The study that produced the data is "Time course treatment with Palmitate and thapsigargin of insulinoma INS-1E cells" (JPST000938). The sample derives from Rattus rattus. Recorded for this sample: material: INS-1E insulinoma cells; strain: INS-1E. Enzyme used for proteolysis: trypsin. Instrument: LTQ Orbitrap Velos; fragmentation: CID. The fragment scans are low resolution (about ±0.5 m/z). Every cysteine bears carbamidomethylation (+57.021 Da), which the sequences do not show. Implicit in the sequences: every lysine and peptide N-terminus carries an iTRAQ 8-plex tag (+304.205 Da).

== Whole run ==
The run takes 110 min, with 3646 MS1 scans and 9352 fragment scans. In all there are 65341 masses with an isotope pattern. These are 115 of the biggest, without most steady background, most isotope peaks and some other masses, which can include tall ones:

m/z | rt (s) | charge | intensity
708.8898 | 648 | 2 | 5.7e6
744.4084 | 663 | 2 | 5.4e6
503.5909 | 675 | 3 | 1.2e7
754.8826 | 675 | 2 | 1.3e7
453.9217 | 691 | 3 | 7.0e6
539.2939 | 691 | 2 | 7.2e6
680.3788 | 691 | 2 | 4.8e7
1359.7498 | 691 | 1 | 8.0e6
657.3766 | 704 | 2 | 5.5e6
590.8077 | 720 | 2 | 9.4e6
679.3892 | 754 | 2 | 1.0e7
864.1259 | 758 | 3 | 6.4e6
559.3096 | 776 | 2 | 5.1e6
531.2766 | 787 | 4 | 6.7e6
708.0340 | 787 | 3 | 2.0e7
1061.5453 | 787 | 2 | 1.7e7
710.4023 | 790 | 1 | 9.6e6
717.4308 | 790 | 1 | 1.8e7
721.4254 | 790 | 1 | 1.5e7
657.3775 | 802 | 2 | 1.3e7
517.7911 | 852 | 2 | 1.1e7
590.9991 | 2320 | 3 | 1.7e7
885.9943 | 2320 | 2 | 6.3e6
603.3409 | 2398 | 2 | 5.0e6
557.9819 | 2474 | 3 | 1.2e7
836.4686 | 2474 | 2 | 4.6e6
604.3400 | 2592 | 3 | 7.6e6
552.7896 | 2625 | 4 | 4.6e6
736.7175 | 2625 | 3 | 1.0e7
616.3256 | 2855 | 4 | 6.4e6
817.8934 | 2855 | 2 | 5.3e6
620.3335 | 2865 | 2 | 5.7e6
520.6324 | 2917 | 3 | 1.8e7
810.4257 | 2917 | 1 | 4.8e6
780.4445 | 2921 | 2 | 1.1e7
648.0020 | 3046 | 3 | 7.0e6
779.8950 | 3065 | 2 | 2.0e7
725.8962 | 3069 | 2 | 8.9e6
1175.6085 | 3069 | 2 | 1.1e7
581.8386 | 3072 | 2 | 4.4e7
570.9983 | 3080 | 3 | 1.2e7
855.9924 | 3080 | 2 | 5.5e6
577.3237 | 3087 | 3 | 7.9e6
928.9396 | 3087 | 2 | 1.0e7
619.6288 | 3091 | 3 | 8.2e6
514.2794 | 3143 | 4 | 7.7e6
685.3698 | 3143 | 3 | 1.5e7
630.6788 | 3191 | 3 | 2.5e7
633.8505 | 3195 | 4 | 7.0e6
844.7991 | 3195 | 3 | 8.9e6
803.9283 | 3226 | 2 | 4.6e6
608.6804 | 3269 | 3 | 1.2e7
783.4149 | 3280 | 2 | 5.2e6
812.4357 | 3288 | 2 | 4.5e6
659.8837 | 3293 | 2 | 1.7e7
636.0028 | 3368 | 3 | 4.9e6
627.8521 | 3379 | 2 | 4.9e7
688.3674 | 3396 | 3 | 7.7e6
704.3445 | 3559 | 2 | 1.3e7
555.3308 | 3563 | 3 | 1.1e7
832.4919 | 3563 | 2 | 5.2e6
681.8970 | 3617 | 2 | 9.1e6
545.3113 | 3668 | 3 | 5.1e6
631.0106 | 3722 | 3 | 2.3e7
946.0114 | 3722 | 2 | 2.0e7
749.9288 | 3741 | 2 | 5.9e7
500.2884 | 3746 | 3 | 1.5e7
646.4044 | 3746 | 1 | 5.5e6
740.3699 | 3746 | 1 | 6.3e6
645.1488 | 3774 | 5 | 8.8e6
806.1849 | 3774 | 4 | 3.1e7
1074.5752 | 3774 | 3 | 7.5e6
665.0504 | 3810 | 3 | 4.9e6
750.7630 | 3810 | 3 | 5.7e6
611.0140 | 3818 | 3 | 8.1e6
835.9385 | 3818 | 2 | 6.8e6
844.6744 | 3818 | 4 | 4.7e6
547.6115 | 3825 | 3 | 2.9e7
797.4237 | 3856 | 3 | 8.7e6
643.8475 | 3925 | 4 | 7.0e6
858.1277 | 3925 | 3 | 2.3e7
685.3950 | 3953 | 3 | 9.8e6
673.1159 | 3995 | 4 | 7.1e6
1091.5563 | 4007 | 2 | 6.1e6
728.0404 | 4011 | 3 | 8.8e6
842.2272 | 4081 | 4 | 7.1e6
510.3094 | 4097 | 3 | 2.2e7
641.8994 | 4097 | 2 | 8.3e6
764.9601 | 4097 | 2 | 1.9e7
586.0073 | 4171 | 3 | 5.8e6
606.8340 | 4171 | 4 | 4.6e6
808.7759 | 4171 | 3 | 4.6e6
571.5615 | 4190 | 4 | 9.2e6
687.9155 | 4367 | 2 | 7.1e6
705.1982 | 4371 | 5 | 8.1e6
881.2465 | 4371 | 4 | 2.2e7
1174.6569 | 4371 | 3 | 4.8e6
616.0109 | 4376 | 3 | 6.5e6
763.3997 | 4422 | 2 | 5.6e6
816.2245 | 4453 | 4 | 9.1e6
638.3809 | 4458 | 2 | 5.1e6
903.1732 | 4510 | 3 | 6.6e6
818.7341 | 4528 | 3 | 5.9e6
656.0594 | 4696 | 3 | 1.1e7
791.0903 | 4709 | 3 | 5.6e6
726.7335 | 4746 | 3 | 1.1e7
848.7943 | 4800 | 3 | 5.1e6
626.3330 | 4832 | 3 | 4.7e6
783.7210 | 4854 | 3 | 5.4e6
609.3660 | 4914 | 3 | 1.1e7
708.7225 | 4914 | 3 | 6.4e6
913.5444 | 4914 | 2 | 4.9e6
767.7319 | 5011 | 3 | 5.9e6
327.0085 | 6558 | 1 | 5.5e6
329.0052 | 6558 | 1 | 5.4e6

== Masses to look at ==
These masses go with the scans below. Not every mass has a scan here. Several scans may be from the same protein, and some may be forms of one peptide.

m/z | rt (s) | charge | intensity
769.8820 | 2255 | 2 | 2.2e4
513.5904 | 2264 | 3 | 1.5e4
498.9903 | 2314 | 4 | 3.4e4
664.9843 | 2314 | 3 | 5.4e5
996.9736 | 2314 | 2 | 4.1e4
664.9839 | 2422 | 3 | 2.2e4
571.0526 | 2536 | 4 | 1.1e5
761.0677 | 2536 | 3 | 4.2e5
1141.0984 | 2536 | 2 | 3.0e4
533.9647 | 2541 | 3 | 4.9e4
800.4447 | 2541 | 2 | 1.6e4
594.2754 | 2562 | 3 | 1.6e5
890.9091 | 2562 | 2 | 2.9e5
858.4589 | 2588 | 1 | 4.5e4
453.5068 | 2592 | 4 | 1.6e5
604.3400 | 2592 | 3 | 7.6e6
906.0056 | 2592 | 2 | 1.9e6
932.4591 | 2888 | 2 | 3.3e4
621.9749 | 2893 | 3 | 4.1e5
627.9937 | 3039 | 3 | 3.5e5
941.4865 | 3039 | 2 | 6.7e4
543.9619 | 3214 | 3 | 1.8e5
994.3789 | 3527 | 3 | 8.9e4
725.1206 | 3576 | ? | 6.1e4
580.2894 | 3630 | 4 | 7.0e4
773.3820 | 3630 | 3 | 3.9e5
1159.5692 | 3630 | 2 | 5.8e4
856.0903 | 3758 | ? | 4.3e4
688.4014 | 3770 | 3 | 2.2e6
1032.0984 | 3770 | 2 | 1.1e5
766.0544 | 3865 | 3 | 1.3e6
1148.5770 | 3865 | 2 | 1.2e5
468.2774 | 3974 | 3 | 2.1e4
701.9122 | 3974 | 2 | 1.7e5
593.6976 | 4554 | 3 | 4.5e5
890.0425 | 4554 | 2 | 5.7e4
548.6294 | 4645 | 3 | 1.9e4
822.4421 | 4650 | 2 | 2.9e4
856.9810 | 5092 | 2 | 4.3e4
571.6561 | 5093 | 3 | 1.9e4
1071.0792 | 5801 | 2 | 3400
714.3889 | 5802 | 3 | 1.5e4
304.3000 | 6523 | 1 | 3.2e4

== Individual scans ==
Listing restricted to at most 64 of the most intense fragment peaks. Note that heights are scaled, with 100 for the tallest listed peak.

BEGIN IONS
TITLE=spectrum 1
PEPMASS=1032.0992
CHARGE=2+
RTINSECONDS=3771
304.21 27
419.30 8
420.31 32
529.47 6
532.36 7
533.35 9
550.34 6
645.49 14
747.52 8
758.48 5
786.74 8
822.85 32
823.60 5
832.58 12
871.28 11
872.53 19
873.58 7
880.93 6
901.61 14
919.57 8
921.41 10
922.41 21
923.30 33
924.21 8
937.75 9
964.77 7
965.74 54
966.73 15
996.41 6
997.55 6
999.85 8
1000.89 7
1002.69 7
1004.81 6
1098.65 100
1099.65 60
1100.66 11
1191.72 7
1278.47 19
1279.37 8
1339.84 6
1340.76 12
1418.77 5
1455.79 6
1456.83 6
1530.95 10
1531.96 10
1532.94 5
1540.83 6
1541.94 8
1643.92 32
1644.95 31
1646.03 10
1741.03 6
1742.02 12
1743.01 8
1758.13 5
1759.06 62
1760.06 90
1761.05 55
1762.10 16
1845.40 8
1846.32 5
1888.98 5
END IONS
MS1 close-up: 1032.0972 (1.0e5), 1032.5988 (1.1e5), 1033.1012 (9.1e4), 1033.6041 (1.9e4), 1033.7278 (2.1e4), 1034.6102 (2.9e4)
Peptide candidates:
1. DLKPENLLLDER 0.50
2. DIKPENLLLDER 0.50
I/L variants: identical fragment masses.
From: Serine/threonine-protein kinase BRSK2 (Brsk2, D3ZML2, Rattus norvegicus) (or a close relative)
Fragment annotation, taking the likeliest candidate:
  1098.65 y9
  1760.06 b10
  1099.65 y9 isotope
  1761.05 b10 isotope
  965.74 b3
  420.31 b1
  1643.92 y11
  822.85 y11++
  1644.95 y11 isotope
  304.21 y2
  872.53 y7
  966.73 b3 isotope
  645.49 y5
  1742.02 b10-H2O
  1530.95 y10
  533.35 b2
  937.75 a3
  1743.01 b10-H2O isotope
  419.30 y3
  1191.72 b5
  873.58 y7 isotope
  532.36 y4
  1418.77 b7
  758.48 y6

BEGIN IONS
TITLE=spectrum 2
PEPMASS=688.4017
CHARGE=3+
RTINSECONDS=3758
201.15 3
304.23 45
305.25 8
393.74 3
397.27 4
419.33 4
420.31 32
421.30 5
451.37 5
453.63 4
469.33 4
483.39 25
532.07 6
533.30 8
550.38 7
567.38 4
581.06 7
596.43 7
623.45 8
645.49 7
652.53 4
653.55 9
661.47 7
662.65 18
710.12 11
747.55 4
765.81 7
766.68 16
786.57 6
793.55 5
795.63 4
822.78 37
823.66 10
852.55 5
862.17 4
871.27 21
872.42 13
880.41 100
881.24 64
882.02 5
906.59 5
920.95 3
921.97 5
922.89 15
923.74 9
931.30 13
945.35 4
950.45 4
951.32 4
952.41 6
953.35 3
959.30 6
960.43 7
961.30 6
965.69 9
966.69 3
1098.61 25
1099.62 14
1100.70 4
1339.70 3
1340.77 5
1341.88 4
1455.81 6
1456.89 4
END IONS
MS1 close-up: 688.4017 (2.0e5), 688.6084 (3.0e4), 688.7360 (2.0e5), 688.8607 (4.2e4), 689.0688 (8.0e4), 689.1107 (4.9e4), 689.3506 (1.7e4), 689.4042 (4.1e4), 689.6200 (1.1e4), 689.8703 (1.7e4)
Peptide candidates:
1. DLKPENLLLDER 0.50
2. DIKPENLLLDER 0.50
I/L variants: identical fragment masses.
From: Serine/threonine-protein kinase BRSK2 (Brsk2, D3ZML2, Rattus norvegicus) (or a close relative)
Fragment annotation, taking the likeliest candidate:
  880.41 b10++
  304.23 y2
  822.78 y11++
  420.31 b1
  483.39 b3++
  1098.61 y9
  766.68 b8++
  1099.62 y9 isotope
  710.12 b7++
  653.55 b6++
  965.69 b3
  533.30 b2
  645.49 y5
  596.43 b5++
  532.07 b4++
  421.30 b1 isotope
  419.33 y3
  966.69 b3 isotope

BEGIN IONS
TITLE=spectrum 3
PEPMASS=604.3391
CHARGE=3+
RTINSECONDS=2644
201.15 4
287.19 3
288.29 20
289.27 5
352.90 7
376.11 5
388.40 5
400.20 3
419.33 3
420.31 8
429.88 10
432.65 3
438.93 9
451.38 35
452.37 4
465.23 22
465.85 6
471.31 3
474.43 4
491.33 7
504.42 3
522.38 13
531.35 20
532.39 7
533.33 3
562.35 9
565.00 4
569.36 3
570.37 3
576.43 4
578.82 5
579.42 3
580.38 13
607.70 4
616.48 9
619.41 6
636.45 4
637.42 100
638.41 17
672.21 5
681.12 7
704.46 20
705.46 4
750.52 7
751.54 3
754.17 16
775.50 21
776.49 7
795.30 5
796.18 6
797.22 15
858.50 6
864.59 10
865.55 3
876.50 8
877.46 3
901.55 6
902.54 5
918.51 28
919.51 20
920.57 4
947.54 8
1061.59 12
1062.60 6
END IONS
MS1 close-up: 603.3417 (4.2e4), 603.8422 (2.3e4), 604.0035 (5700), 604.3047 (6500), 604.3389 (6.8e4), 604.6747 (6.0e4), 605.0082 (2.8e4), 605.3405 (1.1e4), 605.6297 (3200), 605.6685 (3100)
Peptide candidates:
1. DANVATANLGEK 0.99
From: Secretogranin-1 (Chgb, O35314, Rattus norvegicus)
Fragment annotation:
  637.42 y3
  451.38 y1
  465.23 b7-H2O++
  775.50 b5
  704.46 b4
  531.35 b8++
  638.41 y3 isotope
  522.38 b8-H2O++
  580.38 y2
  1061.59 b8
  864.59 y5
  429.88 b6-H2O++
  438.93 b6++
  616.48 b10++
  562.35 y2-H2O
  876.50 b6
  947.54 b7
  420.31 b1
  750.52 y4
  491.33 b2
  776.49 b5 isotope
  1062.60 b8 isotope
  619.41 y3-H2O
  858.50 b6-H2O
  705.46 b4 isotope
  452.37 y1 isotope
  865.55 y5 isotope
  877.46 b6 isotope
  751.54 y4 isotope

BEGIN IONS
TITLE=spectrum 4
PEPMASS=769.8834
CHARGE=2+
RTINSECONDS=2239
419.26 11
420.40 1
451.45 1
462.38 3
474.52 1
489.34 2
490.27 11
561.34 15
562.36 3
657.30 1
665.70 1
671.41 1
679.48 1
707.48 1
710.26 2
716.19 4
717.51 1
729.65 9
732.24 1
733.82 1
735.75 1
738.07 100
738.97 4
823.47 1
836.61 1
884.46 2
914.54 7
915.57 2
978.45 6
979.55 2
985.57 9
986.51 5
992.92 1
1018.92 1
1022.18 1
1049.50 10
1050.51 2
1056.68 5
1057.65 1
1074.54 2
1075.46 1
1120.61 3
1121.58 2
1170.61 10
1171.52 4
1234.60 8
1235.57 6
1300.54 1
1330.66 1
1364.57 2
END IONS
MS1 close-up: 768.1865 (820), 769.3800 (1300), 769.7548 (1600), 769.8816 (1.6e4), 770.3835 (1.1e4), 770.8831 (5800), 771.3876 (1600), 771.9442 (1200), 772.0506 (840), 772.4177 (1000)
Peptide candidates:
1. NAPEM[+15.9949]DCLIR 0.99
From: Transcription activation suppressor (Tasor, A0A8I6AIB8, Rattus norvegicus)
Fragment annotation:
  561.34 y4
  419.26 b1
  490.27 b2
  1049.50 y8
  1234.60 b8-NH3
  978.45 b6
  1235.57 b8-NH3 isotope
  562.36 y4 isotope
  462.38 a2
  1050.51 y8 isotope
  979.55 b6 isotope
  420.40 b1 isotope

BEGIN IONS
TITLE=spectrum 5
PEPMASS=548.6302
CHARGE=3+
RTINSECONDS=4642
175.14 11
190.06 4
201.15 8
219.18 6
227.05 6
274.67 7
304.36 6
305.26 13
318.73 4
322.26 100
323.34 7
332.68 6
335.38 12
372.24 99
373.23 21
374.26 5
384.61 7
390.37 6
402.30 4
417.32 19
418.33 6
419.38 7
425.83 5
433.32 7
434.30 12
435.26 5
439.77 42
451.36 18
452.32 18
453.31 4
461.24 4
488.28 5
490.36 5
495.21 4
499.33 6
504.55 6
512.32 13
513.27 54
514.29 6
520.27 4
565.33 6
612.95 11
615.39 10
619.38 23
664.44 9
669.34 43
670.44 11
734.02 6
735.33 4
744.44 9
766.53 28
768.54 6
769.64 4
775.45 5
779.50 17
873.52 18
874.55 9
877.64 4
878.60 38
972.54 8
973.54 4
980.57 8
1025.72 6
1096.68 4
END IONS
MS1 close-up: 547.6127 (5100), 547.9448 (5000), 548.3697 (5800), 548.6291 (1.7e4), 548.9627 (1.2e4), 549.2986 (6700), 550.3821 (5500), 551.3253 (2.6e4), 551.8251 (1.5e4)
Peptide candidates:
1. M[+15.9949]LVDVFAPEFR 0.99
From: WASH complex subunit 4 (Washc4, A0ABK0LHS6, Rattus norvegicus)
Fragment annotation:
  322.26 y2
  513.27 b6++
  439.77 b5++
  878.60 b5
  766.53 y6
  619.38 y5
  451.36 y3
  779.50 b4
  305.26 y2-NH3
  434.30 y3-NH3
  175.14 y1
  664.44 b3
  980.57 y8
  274.67 y4++
  565.33 b2
  1025.72 b6
  1096.68 b7

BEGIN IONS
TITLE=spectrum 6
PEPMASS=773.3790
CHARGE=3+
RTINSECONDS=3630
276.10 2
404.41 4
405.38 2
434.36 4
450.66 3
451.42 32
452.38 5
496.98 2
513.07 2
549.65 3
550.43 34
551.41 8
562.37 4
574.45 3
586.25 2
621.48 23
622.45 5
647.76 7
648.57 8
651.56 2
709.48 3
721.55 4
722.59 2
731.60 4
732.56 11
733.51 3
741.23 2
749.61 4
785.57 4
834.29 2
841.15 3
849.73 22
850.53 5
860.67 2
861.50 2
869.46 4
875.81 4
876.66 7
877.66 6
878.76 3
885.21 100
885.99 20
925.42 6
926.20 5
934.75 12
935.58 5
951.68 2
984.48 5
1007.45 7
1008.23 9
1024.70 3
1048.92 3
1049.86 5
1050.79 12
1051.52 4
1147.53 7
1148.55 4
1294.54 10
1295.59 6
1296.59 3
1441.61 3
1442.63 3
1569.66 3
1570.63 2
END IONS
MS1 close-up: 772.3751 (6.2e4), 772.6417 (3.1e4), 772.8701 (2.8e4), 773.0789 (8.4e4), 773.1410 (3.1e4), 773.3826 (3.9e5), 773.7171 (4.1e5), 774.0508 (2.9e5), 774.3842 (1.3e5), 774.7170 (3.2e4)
Peptide candidates:
1. EQFCDYM[+15.9949]FQQAVK 0.90
From: Protein pelota homolog (Pelo, Q5XIP1, Rattus norvegicus)
Fragment annotation:
  885.21 b11++
  550.43 y2
  451.42 y1
  621.48 y3
  849.73 b10++
  934.75 b12++
  732.56 y4-NH3
  1294.54 b7
  551.41 y2 isotope
  647.76 b7++
  1147.53 b6
  1295.59 b7 isotope
  925.42 b12-H2O++
  452.38 y1 isotope
  984.48 b5
  622.45 y3 isotope
  731.60 y4-H2O
  749.61 y4
  785.57 b9++
  869.46 b4
  562.37 b2
  721.55 b8++
  1148.55 b6 isotope
  1441.61 b8
  574.45 b6++
  709.48 b3
  733.51 y4-NH3 isotope
  1024.70 y6
  1442.63 b8 isotope
  1569.66 b9
  1570.63 b9 isotope

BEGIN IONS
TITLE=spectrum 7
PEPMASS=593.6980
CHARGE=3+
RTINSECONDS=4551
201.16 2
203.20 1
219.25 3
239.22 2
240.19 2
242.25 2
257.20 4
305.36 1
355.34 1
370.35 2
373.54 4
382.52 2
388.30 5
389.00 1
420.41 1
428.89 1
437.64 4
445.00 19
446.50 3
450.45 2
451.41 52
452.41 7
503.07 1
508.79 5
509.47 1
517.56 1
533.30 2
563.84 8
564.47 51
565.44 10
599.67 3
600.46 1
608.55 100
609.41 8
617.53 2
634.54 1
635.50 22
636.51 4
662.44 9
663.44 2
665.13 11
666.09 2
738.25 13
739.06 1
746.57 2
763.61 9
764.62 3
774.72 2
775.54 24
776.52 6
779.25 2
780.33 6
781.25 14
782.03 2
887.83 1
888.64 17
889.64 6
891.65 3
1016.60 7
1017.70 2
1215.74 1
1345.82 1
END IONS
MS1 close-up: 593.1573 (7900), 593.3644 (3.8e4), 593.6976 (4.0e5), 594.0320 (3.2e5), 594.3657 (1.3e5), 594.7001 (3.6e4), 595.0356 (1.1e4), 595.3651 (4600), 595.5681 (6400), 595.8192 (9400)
Peptide candidates:
1. DLELLQQALK 0.99
From: hyaluronoglucosaminidase (Cemip2, A0A0G2JZA7, Rattus norvegicus)
Fragment annotation:
  608.55 b8++
  451.41 y1
  564.47 y2
  775.54 b4
  635.50 y3
  445.00 b5++
  888.64 b5
  665.13 b9++
  565.44 y2 isotope
  763.61 y4
  662.44 b3
  563.84 b7-H2O++
  452.41 y1 isotope
  1016.60 b6
  776.52 b4 isotope
  889.64 b5 isotope
  508.79 b6++
  388.30 b4++
  636.51 y3 isotope
  764.62 y4 isotope
  891.65 y5
  446.50 y5++
  1017.70 b6 isotope
  746.57 y4-NH3
  533.30 b2
  663.44 b3 isotope
  1215.74 b8

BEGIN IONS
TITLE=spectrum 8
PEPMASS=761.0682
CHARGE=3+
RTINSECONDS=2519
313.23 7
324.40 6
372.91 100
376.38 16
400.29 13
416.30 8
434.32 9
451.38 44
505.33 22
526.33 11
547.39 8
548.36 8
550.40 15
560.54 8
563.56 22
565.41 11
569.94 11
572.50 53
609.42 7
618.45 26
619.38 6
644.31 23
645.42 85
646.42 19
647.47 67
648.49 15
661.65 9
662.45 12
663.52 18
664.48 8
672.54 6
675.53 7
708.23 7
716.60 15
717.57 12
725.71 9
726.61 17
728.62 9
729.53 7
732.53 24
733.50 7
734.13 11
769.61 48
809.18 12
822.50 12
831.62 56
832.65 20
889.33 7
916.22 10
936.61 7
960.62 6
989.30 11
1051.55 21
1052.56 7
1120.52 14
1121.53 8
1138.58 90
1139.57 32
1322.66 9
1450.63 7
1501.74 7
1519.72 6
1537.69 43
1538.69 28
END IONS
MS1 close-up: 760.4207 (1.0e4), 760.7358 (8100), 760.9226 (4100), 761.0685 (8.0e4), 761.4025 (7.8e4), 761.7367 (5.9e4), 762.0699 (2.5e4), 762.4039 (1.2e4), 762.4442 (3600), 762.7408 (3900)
Peptide candidates:
1. AELGM[+15.9949]NDSPSQSPPVK 0.99
From: Propionate--CoA ligase (Acss2, A0A8I6GJ11, Rattus norvegicus)
Fragment annotation:
  372.91 y4++
  1138.58 b8
  647.47 y3
  831.62 y5
  572.50 y8++
  769.61 b12++
  451.38 y1
  1537.69 b12
  1139.57 b8 isotope
  1538.69 b12 isotope
  618.45 b3
  505.33 b2
  563.56 y8-H2O++
  1051.55 b7
  376.38 b1
  648.49 y3 isotope
  550.40 y2
  1120.52 b8-H2O
  809.18 b13-H2O++
  822.50 b5
  526.33 b7++
  569.94 b8++
  916.22 b15++
  725.71 b11++
  1322.66 b10
  434.32 y1-NH3
  416.30 y5++
  889.33 y14++
  1052.56 b7 isotope
  609.42 b9-H2O++
  1450.63 b11
  675.53 b4
  936.61 b6
  1519.72 b12-H2O
  324.40 y3++
  619.38 b3 isotope

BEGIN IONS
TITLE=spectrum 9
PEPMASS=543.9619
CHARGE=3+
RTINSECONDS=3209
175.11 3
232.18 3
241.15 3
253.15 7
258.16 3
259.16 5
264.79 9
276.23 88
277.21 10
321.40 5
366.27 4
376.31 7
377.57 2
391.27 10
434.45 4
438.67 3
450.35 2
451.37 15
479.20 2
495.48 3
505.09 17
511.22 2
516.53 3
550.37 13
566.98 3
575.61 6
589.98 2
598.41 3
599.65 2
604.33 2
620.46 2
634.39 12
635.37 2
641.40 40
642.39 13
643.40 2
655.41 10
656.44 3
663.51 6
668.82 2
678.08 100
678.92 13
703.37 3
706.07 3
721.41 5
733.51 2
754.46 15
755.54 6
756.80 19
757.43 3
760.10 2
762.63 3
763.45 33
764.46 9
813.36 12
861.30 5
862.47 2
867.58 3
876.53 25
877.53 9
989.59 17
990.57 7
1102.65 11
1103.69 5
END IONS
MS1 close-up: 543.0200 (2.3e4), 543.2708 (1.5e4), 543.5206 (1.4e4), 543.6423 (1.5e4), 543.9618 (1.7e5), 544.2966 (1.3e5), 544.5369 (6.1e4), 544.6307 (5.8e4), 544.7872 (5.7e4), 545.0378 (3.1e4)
Peptide candidates:
1. AEEELLLHDTR 0.99
From: Protein phosphatase 1 regulatory subunit (Ppp1r12c, A0A0G2K4R1, Rattus norvegicus)
Fragment annotation:
  678.08 b9++
  276.23 y2
  641.40 y5
  763.45 b4
  876.53 b5
  989.59 b6
  754.46 y6
  642.39 y5 isotope
  634.39 b3
  1102.65 b7
  391.27 y3
  764.46 b4 isotope
  264.79 y4++
  877.53 b5 isotope
  376.31 b1
  990.57 b6 isotope
  755.54 y6 isotope
  259.16 y2-NH3
  1103.69 b7 isotope
  321.40 y5++
  434.45 y7++
  175.11 y1
  867.58 y7
  495.48 b6++
  635.37 b3 isotope
  620.46 b8++

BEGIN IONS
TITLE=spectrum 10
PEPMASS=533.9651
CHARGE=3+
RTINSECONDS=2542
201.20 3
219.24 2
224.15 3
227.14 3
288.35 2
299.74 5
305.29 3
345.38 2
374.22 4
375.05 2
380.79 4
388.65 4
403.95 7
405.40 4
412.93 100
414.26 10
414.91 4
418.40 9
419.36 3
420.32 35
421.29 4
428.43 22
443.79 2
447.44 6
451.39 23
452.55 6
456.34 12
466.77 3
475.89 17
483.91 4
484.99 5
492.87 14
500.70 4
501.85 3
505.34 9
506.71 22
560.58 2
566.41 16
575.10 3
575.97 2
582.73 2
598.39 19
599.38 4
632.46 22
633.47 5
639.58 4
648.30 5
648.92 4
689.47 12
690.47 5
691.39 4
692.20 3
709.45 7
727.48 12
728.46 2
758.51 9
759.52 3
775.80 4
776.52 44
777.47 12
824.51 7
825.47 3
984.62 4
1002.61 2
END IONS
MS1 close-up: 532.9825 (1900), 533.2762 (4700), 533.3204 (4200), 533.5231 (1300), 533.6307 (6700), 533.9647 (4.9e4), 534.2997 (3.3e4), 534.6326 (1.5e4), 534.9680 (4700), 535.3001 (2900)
Peptide candidates:
1. LDVGSPEM[+15.9949]K 0.99
From: B-cell receptor-associated protein (Bcap31, A0A0G2JXK2, Rattus norvegicus)
Fragment annotation:
  412.93 y4++
  776.52 b5
  451.39 y1
  428.43 b6-H2O++
  632.46 b3
  598.39 y2
  475.89 y6-H2O++
  566.41 b8-H2O++
  492.87 b7-H2O++
  727.48 y3
  689.47 b4
  456.34 y5++
  777.47 b5 isotope
  758.51 b5-H2O
  418.40 b1
  505.34 a2
  824.51 y4
  709.45 y3-H2O
  452.55 y1 isotope
  484.99 y6++
  633.47 b3 isotope
  690.47 b4 isotope
  984.62 b7-H2O
  599.38 y2 isotope
  419.36 b1 isotope
  759.52 b5-H2O isotope
  825.47 y4 isotope
  728.46 y3 isotope
  345.38 b4++
  1002.61 b7

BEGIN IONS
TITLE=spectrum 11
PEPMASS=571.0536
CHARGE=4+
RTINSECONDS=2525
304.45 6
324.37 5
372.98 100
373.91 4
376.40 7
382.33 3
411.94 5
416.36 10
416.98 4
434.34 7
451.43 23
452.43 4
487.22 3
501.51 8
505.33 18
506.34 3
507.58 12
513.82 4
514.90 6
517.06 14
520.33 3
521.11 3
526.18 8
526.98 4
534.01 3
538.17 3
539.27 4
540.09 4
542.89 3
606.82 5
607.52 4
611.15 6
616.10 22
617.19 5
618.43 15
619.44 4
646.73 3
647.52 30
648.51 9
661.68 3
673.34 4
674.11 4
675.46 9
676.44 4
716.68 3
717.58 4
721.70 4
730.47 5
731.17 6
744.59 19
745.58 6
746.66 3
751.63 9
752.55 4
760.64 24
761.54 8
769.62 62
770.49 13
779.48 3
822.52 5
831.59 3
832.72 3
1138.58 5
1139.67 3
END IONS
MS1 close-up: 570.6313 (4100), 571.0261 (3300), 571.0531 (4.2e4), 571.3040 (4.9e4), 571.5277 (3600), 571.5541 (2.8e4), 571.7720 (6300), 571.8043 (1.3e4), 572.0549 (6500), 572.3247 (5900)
The same neutral mass as scan 8, in a different charge state and at about the same time. The peaks in common include that scan's b5, b8, b12++, y1, y3, y4++, y5 and y5++.
Peptide candidates:
1. AELGM[+15.9949]NDSPSQSPPVK 0.99
From: Propionate--CoA ligase (Acss2, A0A8I6GJ11, Rattus norvegicus)
Fragment annotation:
  372.98 y4++
  769.62 b12++
  647.52 y3
  760.64 b12-H2O++
  451.43 y1
  616.10 y9++
  744.59 y4
  505.33 b2
  618.43 b3
  416.36 y5++
  675.46 b4
  648.51 y3 isotope
  434.34 y1-NH3
  376.40 b1
  745.58 y4 isotope
  730.47 y11++
  1138.58 b8
  822.52 b5
  452.43 y1 isotope
  676.44 b4 isotope
  619.44 b3 isotope
  831.59 y5
  506.34 b2 isotope
  1139.67 b8 isotope

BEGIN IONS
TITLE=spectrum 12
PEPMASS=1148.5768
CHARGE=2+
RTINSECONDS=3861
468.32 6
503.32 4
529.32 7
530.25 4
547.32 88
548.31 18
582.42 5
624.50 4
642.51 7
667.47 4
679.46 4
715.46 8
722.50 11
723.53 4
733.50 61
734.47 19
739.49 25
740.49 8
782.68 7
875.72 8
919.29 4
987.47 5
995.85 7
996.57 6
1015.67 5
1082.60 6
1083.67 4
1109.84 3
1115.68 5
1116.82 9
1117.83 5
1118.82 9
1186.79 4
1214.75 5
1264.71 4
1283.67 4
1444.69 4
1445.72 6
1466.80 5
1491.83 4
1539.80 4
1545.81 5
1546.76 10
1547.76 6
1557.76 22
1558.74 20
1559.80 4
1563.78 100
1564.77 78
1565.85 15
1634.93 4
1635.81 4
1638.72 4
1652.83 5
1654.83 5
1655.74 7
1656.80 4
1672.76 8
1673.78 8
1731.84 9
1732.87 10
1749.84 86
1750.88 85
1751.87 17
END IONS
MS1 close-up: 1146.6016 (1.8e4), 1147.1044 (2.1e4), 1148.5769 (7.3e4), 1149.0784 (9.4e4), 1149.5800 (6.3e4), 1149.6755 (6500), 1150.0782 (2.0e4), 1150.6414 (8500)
Peptide candidates:
1. YRDLYQASFDADSATLR 0.99
From: Integrator complex subunit 7 (Ints7, A0ABK0LTG8, Rattus norvegicus)
Fragment annotation:
  1563.78 b10
  547.32 y5
  1749.84 b12
  1750.88 b12 isotope
  1564.77 b10 isotope
  733.50 y7
  739.49 b3
  1557.76 y14
  1558.74 y14 isotope
  734.47 y7 isotope
  548.31 y5 isotope
  722.50 b3-NH3
  1546.76 b10-NH3
  1731.84 b12-H2O
  715.46 y7-H2O
  1673.78 y15 isotope
  740.49 b3 isotope
  1672.76 y15
  529.32 y5-H2O
  1655.74 y15-NH3
  1547.76 b10-NH3 isotope
  1082.60 y10
  468.32 b1
  1015.67 b5
  1545.81 b10-H2O
  987.47 a5
  1654.83 y15-H2O
  1115.68 a6
  1214.75 b7
  624.50 b2
  1444.69 y13
  1539.80 y14-H2O
  723.53 b3-NH3 isotope
  1186.79 a7
  1083.67 y10 isotope
  1283.67 b8-H2O
  1634.93 b11
  1656.80 y15-NH3 isotope
  1635.81 b11 isotope

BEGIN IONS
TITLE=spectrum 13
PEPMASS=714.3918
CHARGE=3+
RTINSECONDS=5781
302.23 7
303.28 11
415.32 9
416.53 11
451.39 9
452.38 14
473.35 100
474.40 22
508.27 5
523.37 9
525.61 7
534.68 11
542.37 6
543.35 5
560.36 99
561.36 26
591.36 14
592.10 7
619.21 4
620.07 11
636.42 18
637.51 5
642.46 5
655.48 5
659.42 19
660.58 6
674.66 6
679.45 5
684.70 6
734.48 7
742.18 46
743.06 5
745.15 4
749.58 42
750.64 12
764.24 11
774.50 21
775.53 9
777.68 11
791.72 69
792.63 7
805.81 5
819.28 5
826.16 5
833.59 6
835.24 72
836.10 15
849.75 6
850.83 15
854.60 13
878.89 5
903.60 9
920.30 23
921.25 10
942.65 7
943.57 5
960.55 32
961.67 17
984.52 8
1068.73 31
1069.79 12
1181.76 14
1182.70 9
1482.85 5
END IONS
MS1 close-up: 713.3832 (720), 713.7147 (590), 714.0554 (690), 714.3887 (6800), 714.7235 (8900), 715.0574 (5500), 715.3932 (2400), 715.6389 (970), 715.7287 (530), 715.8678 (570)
Peptide candidates:
1. FALITW[+31.9898]IGEDVSGLQR 0.90
From: Coactosin-like protein (Cotl1, B0BNA5, Rattus norvegicus)
Fragment annotation:
  473.35 y4
  560.36 y5
  835.24 b12++
  791.72 b11++
  742.18 b10++
  749.58 b4
  960.55 y9
  1068.73 b6
  561.36 y5 isotope
  920.30 b14++
  474.40 y4 isotope
  774.50 y7
  659.42 y6
  636.42 b3
  961.67 y9 isotope
  1181.76 b7
  452.38 b1
  854.60 b13-H2O++
  1069.79 b6 isotope
  750.64 b4 isotope
  303.28 y2
  620.07 b8++
  416.53 y3
  903.60 y8
  775.53 y7 isotope
  1182.70 b7 isotope
  523.37 b2
  984.52 b15++
  542.37 y5-H2O
  684.70 b9++
  660.58 y6 isotope
  642.46 y6-NH3
  826.16 b12-H2O++
  1482.85 b10

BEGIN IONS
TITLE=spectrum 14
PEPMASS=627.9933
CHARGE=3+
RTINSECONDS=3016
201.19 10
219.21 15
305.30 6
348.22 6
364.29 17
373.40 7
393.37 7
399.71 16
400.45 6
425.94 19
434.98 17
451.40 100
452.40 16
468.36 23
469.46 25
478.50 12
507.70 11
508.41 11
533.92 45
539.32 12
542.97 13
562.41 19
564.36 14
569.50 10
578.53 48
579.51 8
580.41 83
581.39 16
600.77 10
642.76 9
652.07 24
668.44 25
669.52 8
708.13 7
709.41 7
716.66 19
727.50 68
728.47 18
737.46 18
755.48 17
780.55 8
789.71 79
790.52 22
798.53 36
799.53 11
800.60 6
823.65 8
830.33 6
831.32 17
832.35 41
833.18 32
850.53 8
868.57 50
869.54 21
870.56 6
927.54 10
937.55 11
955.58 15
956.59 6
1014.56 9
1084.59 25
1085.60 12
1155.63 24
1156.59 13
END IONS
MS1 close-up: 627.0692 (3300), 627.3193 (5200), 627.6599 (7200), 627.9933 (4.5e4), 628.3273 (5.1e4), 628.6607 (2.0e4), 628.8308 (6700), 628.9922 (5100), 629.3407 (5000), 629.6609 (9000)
Peptide candidates:
1. YAESLSEAM[+15.9949]EK 0.99
From: Bridge-like lipid transfer protein family member 3A (Bltp3a, A0A8I5ZTR4, Rattus norvegicus)
Fragment annotation:
  451.40 y1
  580.41 y2
  727.50 y3
  868.57 b5
  578.53 b8++
  533.92 b7-H2O++
  798.53 y4
  469.46 b6-H2O++
  1084.59 b7
  668.44 b3
  652.07 b9++
  1155.63 b8
  468.36 b1
  869.54 b5 isotope
  562.41 y2-H2O
  716.66 b10++
  425.94 b5-H2O++
  728.47 y3 isotope
  737.46 b4-H2O
  434.98 b5++
  364.29 y3++
  755.48 b4
  452.40 y1 isotope
  581.39 y2 isotope
  955.58 b6
  564.36 y7++
  542.97 b7++
  1156.59 b8 isotope
  1085.60 b7 isotope
  478.50 b6++
  539.32 b2
  799.53 y4 isotope
  507.70 y6++
  937.55 b6-H2O
  927.54 y5
  569.50 b8-H2O++
  1014.56 y6
  669.52 b3 isotope
  850.53 b5-H2O
  709.41 y3-H2O
  708.13 y10++
  956.59 b6 isotope

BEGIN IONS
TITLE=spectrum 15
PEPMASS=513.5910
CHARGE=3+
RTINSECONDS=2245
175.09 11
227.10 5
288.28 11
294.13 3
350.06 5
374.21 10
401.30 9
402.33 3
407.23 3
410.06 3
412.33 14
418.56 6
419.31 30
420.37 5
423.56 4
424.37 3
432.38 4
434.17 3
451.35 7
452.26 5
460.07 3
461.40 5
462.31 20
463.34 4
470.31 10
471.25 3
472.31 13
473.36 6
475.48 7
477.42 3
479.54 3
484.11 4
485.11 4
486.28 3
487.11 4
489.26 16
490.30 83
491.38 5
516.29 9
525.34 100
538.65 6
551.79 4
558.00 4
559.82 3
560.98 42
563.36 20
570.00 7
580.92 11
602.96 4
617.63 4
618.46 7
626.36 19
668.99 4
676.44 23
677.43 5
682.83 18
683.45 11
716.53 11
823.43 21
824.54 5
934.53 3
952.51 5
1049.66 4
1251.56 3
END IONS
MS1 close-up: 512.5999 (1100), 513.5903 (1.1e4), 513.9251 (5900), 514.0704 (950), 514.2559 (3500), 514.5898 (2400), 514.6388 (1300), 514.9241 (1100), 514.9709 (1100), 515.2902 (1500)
Same neutral mass as scan 4, in a different charge state and at about the same time. Recurring here: scan 4's b1, b2 and y8.
Peptide candidates:
1. NAPEM[+15.9949]DCLIR 0.99
From: Transcription activation suppressor (Tasor, A0A8I6AIB8, Rattus norvegicus)
Fragment annotation:
  525.34 y8++
  490.30 b2
  560.98 y9++
  419.31 b1
  676.44 y5
  823.43 y6
  462.31 a2
  626.36 b8++
  682.83 b9++
  412.33 y6++
  472.31 b2-H2O
  175.09 y1
  716.53 b4
  288.28 y2
  516.29 y8-H2O++
  401.30 y3
  570.00 b7++
  491.38 b2 isotope
  952.51 y7
  420.37 b1 isotope
  677.43 y5 isotope
  824.54 y6 isotope
  432.38 b5++
  1049.66 y8
  402.33 y3 isotope
  1251.56 b8

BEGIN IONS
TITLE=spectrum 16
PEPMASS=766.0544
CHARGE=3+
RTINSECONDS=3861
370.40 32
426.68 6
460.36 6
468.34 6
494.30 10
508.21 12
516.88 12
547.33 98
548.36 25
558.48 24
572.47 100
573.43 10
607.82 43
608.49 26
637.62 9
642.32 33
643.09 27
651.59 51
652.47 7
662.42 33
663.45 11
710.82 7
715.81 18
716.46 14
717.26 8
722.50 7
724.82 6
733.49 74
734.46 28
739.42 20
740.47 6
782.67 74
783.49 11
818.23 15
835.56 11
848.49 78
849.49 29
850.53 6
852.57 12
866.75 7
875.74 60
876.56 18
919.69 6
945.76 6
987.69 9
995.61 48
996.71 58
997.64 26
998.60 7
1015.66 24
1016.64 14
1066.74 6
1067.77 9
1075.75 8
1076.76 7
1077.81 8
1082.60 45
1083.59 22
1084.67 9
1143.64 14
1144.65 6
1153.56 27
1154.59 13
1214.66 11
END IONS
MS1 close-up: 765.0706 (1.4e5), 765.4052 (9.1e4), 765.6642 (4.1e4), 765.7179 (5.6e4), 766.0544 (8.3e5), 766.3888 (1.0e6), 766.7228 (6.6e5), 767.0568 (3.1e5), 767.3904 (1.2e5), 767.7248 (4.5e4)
Same neutral mass as scan 12, in a different charge state and at about the same time. Shared peaks include that scan's b1, b3, b5, b7, y5, y7 and y10.
Peptide candidates:
1. YRDLYQASFDADSATLR 0.99
From: Integrator complex subunit 7 (Ints7, A0ABK0LTG8, Rattus norvegicus)
Fragment annotation:
  572.47 b6++
  547.33 y5
  848.49 y8
  733.49 y7
  782.67 b10++
  875.74 b12++
  651.59 b8++
  995.61 y9
  1082.60 y10
  607.82 b7++
  662.42 y6
  370.40 b3++
  849.49 y8 isotope
  734.46 y7 isotope
  1153.56 y11
  548.36 y5 isotope
  1015.66 b5
  1083.59 y10 isotope
  739.42 b3
  818.23 b11++
  1143.64 b6
  1016.64 b5 isotope
  1154.59 y11 isotope
  852.57 b4
  663.45 y6 isotope
  835.56 b4-NH3
  1214.66 b7
  722.50 b3-NH3
  460.36 y4
  945.76 b14-H2O++
  468.34 b1
  724.82 b9++
  1144.65 b6 isotope
  740.47 b3 isotope

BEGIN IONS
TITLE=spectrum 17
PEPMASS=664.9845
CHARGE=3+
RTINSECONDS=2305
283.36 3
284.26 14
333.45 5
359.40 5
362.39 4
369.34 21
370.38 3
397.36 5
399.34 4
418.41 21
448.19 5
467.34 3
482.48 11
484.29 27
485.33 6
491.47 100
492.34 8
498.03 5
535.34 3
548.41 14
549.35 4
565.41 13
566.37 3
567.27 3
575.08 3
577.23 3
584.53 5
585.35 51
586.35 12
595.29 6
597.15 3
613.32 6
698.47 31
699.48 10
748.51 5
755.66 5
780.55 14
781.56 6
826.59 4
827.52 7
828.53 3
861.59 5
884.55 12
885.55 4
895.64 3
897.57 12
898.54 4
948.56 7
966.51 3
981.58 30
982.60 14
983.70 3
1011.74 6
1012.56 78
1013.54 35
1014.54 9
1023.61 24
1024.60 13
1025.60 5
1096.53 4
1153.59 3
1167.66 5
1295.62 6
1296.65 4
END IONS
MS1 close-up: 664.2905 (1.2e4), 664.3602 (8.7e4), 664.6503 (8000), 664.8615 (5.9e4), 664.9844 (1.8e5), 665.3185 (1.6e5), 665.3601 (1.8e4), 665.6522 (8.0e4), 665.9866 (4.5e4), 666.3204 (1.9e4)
Peptide candidates:
1. IM[+15.9949]TCADPGEITN[+0.9840]GHR 0.95
From: Seizure 6-like protein 2 (Sez6l2, A6I9J3, Rattus norvegicus)
Fragment annotation:
  491.47 y9++
  1012.56 b6
  585.35 y5
  1013.54 b6 isotope
  698.47 y6
  981.58 y9
  484.29 y4
  418.41 b1
  369.34 y3
  982.60 y9 isotope
  565.41 b2
  884.55 y8
  586.35 y5 isotope
  897.57 b5
  482.48 y9-H2O++
  699.48 y6 isotope
  827.52 y7
  485.33 y4 isotope
  1295.62 b9
  755.66 b11++
  584.53 y11++
  1167.66 y11
  1296.65 b9 isotope
  1096.53 y10
  898.54 b5 isotope
  826.59 b4
  885.55 y8 isotope
  567.27 y5-H2O
  467.34 y4-NH3
  828.53 y7 isotope
  566.37 b2 isotope
  370.38 y3 isotope

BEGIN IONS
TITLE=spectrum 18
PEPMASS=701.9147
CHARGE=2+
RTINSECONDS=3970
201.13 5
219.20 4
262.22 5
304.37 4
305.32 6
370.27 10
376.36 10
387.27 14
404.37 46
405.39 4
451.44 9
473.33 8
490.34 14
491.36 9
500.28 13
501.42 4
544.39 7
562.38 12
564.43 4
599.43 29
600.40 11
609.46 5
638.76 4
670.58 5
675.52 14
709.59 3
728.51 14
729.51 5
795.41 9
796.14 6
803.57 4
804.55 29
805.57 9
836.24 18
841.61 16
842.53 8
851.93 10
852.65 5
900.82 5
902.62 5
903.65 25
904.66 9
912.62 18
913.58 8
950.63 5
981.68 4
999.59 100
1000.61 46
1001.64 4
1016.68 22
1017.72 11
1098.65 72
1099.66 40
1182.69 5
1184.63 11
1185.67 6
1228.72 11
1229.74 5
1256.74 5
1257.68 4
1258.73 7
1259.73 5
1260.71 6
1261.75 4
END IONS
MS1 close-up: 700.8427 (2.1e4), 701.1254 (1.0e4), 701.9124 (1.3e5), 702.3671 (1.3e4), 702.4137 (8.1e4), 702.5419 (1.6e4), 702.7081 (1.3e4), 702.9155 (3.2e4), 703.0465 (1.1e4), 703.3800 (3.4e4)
Peptide candidates:
1. VSALEVLPDR 0.99
From: Spindlin-1 (Spin1, Q4V8J7, Rattus norvegicus)
Fragment annotation:
  999.59 y9
  404.37 b1
  1000.61 y9 isotope
  804.55 b5
  599.43 y5
  903.65 b6
  1016.68 b7
  912.62 y8
  841.61 y7
  387.27 y3
  728.51 y6
  675.52 b4
  500.28 y4
  562.38 b3
  1017.72 b7 isotope
  1228.72 b9
  600.40 y5 isotope
  370.27 y3-NH3
  376.36 a1
  491.36 b2
  904.66 b6 isotope
  805.57 b5 isotope
  913.58 y8 isotope
  842.53 y7 isotope
  473.33 b2-H2O
  544.39 b3-H2O
  1229.74 b9 isotope
  729.51 y6 isotope
  405.39 b1 isotope
  981.68 y9-H2O
  501.42 y4 isotope

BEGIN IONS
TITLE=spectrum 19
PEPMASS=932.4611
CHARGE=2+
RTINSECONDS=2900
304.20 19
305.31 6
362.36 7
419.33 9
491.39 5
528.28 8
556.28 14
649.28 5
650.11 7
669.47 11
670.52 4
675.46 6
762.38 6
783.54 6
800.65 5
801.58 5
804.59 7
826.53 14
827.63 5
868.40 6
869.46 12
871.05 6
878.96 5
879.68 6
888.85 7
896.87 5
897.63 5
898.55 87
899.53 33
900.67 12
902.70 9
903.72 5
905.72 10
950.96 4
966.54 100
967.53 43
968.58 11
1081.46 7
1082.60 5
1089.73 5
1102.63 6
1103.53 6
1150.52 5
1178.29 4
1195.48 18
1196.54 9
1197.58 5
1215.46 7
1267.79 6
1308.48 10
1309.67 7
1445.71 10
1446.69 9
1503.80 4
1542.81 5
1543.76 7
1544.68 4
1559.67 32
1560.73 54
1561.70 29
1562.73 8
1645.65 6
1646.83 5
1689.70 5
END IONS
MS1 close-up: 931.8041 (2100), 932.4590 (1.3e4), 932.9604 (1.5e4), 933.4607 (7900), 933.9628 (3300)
Peptide candidates:
1. GGHINDGFLTEDER 0.99
From: Collectrin (Cltrn, Q9ESG3, Rattus norvegicus)
Fragment annotation:
  966.54 y8
  898.55 b6
  1560.73 b12
  967.53 y8 isotope
  899.53 b6 isotope
  1561.70 b12 isotope
  304.20 y2
  1195.48 y10
  556.28 b3
  669.47 b4
  1308.48 y11
  1445.71 y12 or b11
  1196.54 y10 isotope
  419.33 b2 or y3
  528.28 a3
  362.36 b1
  1081.46 y9
  1543.76 b12-NH3
  1309.67 y11 isotope
  762.38 y6
  1102.63 b8
  783.54 b5
  649.28 y5
  1082.60 y9 isotope
  1689.70 b13
  1542.81 b12-H2O
  670.52 b4 isotope
  1544.68 b12-NH3 isotope

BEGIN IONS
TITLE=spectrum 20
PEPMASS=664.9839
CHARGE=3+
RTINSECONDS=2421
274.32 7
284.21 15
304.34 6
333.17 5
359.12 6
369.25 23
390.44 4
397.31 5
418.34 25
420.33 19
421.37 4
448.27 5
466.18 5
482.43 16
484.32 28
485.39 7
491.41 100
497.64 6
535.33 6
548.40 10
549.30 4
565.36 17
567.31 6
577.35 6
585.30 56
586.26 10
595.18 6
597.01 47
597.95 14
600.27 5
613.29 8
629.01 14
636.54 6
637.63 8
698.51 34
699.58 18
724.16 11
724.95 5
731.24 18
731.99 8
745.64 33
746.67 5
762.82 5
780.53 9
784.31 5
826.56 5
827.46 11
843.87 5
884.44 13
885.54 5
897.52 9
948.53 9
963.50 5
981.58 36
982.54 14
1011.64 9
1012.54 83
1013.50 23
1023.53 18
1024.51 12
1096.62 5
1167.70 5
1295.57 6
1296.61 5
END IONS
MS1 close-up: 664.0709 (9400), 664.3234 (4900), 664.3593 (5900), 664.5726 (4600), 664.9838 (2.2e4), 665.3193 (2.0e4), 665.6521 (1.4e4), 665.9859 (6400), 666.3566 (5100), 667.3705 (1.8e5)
The same precursor as scan 17, but 2 min later. The peaks in common include scan 17's y5, y6, y7, y8, y9, y9++, y10 and y11.
Peptide candidates:
1. IM[+15.9949]TCADPGEITN[+0.9840]GHR 0.98
From: Seizure 6-like protein 2 (Sez6l2, A6I9J3, Rattus norvegicus)
Fragment annotation:
  491.41 y9++
  1012.54 b6
  585.30 y5
  981.58 y9
  698.51 y6
  484.32 y4
  418.34 b1
  369.25 y3
  1013.50 b6 isotope
  699.58 y6 isotope
  565.36 b2
  482.43 y9-H2O++
  982.54 y9 isotope
  884.44 y8
  827.46 y7
  586.26 y5 isotope
  897.52 b5
  485.39 y4 isotope
  1295.57 b9
  567.31 y5-H2O
  885.54 y8 isotope
  1096.62 y10
  1167.70 y11
  1296.61 b9 isotope
  826.56 b4
  466.18 y4-H2O
  963.50 y9-H2O
  390.44 a1

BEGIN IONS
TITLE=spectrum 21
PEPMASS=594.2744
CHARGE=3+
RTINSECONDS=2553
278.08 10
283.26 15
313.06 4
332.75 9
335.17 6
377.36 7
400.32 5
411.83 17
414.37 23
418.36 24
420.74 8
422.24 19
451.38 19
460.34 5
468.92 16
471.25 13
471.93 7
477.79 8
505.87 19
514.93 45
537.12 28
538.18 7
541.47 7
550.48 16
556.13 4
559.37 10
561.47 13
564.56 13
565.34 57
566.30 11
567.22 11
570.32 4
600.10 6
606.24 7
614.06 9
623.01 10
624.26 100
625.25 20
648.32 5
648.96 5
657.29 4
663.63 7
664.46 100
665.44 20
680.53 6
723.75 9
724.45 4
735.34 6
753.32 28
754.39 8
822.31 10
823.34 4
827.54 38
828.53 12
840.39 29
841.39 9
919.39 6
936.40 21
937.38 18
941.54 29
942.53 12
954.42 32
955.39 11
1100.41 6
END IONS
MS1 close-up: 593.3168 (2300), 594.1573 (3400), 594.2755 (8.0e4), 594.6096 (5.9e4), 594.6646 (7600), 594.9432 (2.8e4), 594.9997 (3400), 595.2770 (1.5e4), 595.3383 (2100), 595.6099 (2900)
Peptide candidates:
1. LM[+15.9949]VYNSESDSCR 0.99
From: Golgi reassembly-stacking protein 1 (Gorasp1, O35254, Rattus norvegicus)
Fragment annotation:
  624.26 y5
  664.46 b3
  565.34 b2
  514.93 b6++
  827.54 b4
  954.42 y8
  941.54 b5
  840.39 y7
  537.12 y4
  753.32 y6
  418.36 b1
  936.40 y8-H2O
  625.25 y5 isotope
  665.44 b3 isotope
  505.87 b6-H2O++
  422.24 y3
  411.83 y7-H2O++
  468.92 y8-H2O++
  942.53 b5 isotope
  828.53 b4 isotope
  566.30 b2 isotope
  955.39 y8 isotope
  623.01 b8++
  559.37 y9++
  822.31 y7-H2O
  841.39 y7 isotope
  723.75 b10++
  614.06 b8-H2O++
  754.39 y6 isotope
  420.74 y7++
  477.79 y8++
  606.24 y5-H2O
  377.36 y6++
  538.18 y4 isotope
  680.53 b9++
  335.17 y2
  735.34 y6-H2O
  1100.41 y9-NH3
  570.32 b7-H2O++

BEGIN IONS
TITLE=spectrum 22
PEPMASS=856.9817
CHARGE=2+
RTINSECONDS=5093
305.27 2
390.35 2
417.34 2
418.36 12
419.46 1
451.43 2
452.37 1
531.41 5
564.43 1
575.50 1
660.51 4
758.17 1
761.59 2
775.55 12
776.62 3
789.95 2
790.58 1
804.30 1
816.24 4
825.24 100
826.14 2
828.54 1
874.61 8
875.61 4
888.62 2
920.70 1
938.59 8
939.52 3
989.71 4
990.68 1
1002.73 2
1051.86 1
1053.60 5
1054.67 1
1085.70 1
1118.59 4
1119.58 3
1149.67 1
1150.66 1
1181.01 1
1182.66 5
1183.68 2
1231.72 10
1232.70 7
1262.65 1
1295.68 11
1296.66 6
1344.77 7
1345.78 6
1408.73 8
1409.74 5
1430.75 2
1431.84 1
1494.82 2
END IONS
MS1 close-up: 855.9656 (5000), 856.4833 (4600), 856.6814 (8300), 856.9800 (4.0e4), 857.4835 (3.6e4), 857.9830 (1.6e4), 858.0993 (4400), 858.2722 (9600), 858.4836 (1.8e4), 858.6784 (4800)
Peptide candidates:
1. ILEDLNM[+15.9949]LYIR 0.99
From: Rhotekin (Rtkn, Q6V7V2, Rattus norvegicus)
Fragment annotation:
  825.24 y6
  418.36 b1
  775.55 b4
  1295.68 y10
  938.59 y7
  1408.73 b9-NH3
  1296.66 y10 isotope
  531.41 b2
  1182.66 y9
  1409.74 b9-NH3 isotope
  1053.60 y8
  660.51 b3
  776.62 b4 isotope
  939.52 y7 isotope
  1183.68 y9 isotope
  390.35 a1
  826.14 y6 isotope
  888.62 b5
  1054.67 y8 isotope
  419.46 b1 isotope
  1149.67 b7
  564.43 y4

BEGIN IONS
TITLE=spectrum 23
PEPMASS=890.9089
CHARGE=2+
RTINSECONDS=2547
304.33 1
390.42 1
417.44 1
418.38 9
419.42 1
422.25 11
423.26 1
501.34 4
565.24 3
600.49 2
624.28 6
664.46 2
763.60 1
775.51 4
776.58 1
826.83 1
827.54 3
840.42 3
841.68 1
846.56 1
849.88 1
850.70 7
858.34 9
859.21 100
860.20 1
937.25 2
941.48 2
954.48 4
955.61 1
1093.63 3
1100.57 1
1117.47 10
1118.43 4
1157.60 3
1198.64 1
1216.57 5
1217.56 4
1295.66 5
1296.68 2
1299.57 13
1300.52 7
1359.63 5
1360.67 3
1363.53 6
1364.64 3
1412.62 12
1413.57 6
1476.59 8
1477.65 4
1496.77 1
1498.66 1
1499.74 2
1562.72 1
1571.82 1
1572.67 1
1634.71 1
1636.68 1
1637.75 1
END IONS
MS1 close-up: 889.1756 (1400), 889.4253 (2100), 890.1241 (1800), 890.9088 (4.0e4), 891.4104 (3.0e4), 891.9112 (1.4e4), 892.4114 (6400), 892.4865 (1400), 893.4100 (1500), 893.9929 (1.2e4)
The same neutral mass as scan 21, at another charge and at about the same time. The peaks in common include that scan's b1, b2, b3, b4, y3, y5, y7 and y8.
Peptide candidates:
1. LM[+15.9949]VYNSESDSCR 0.99
From: Golgi reassembly-stacking protein 1 (Gorasp1, O35254, Rattus norvegicus)
Fragment annotation:
  422.25 y3
  1117.47 y9
  418.38 b1
  1363.53 y11
  624.28 y5
  1216.57 y10
  1359.63 b9
  954.48 y8
  1118.43 y9 isotope
  1217.56 y10 isotope
  565.24 b2
  840.42 y7
  1364.64 y11 isotope
  1157.60 b7
  1360.67 b9 isotope
  827.54 b4
  664.46 b3
  955.61 y8 isotope
  423.26 y3 isotope
  419.42 b1 isotope

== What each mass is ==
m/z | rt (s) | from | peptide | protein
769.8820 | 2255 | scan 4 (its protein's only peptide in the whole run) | NAPEM[+15.9949]DCLIR | Tasor (rests on one peptide)
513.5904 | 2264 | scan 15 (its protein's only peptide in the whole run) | NAPEM[+15.9949]DCLIR | Tasor (rests on one peptide)
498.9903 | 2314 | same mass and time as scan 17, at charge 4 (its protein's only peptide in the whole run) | IM[+15.9949]TCADPGEITN[+0.9840]GHR | Sez6l2 (rests on one peptide)
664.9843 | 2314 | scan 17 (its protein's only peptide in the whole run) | IM[+15.9949]TCADPGEITN[+0.9840]GHR | Sez6l2 (rests on one peptide)
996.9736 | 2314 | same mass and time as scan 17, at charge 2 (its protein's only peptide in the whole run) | IM[+15.9949]TCADPGEITN[+0.9840]GHR | Sez6l2 (rests on one peptide)
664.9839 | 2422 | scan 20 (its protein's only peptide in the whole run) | IM[+15.9949]TCADPGEITN[+0.9840]GHR | Sez6l2 (rests on one peptide)
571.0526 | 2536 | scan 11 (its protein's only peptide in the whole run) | AELGM[+15.9949]NDSPSQSPPVK | Acss2 (rests on one peptide)
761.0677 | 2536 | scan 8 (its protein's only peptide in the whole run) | AELGM[+15.9949]NDSPSQSPPVK | Acss2 (rests on one peptide)
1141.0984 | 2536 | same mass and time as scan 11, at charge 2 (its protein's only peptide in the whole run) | AELGM[+15.9949]NDSPSQSPPVK | Acss2 (rests on one peptide)
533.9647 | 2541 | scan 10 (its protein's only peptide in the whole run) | LDVGSPEM[+15.9949]K | Bcap31 (rests on one peptide)
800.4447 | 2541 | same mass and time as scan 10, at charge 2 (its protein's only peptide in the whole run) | LDVGSPEM[+15.9949]K | Bcap31 (rests on one peptide)
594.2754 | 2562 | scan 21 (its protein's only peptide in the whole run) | LM[+15.9949]VYNSESDSCR | Gorasp1 (rests on one peptide)
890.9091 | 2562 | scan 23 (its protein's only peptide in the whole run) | LM[+15.9949]VYNSESDSCR | Gorasp1 (rests on one peptide)
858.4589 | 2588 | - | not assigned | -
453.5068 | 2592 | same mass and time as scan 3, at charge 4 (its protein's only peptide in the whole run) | DANVATANLGEK | Chgb (rests on one peptide)
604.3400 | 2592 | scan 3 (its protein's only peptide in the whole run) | DANVATANLGEK | Chgb (rests on one peptide)
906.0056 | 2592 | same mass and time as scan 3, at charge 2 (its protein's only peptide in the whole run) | DANVATANLGEK | Chgb (rests on one peptide)
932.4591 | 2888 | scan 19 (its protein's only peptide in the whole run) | GGHINDGFLTEDER | Cltrn (rests on one peptide)
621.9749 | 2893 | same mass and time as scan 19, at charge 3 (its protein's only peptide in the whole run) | GGHINDGFLTEDER | Cltrn (rests on one peptide)
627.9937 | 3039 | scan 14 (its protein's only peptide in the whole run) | YAESLSEAM[+15.9949]EK | Bltp3a (rests on one peptide)
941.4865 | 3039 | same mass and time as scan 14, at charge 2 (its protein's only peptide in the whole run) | YAESLSEAM[+15.9949]EK | Bltp3a (rests on one peptide)
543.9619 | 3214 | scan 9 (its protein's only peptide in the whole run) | AEEELLLHDTR | Ppp1r12c (rests on one peptide)
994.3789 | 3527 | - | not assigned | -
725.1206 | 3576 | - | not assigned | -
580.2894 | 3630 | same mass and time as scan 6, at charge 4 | EQFCDYM[+15.9949]FQQAVK | Pelo
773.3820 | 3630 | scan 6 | EQFCDYM[+15.9949]FQQAVK | Pelo
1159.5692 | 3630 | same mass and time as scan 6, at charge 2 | EQFCDYM[+15.9949]FQQAVK | Pelo
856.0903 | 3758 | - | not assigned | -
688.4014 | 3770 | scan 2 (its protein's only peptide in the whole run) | DLKPENLLLDER (I or L uncertain) | Brsk2 (or a close relative) (rests on one peptide)
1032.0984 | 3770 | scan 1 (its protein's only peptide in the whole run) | DLKPENLLLDER (I or L uncertain) | Brsk2 (or a close relative) (rests on one peptide)
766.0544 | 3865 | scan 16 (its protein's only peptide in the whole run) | YRDLYQASFDADSATLR | Ints7 (rests on one peptide)
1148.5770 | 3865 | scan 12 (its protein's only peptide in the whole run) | YRDLYQASFDADSATLR | Ints7 (rests on one peptide)
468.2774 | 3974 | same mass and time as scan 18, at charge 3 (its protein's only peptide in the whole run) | VSALEVLPDR | Spin1 (rests on one peptide)
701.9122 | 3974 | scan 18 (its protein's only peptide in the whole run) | VSALEVLPDR | Spin1 (rests on one peptide)
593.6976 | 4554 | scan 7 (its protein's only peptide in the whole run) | DLELLQQALK | Cemip2 (rests on one peptide)
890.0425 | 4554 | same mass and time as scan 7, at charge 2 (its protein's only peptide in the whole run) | DLELLQQALK | Cemip2 (rests on one peptide)
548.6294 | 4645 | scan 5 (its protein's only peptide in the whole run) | M[+15.9949]LVDVFAPEFR | Washc4 (rests on one peptide)
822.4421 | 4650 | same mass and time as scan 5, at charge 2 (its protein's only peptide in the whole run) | M[+15.9949]LVDVFAPEFR | Washc4 (rests on one peptide)
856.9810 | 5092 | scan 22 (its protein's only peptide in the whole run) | ILEDLNM[+15.9949]LYIR | Rtkn (rests on one peptide)
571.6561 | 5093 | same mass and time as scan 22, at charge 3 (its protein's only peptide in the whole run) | ILEDLNM[+15.9949]LYIR | Rtkn (rests on one peptide)
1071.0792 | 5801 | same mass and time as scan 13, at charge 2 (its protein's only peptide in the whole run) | FALITW[+31.9898]IGEDVSGLQR | Cotl1 (rests on one peptide)
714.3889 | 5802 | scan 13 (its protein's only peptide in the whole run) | FALITW[+31.9898]IGEDVSGLQR | Cotl1 (rests on one peptide)
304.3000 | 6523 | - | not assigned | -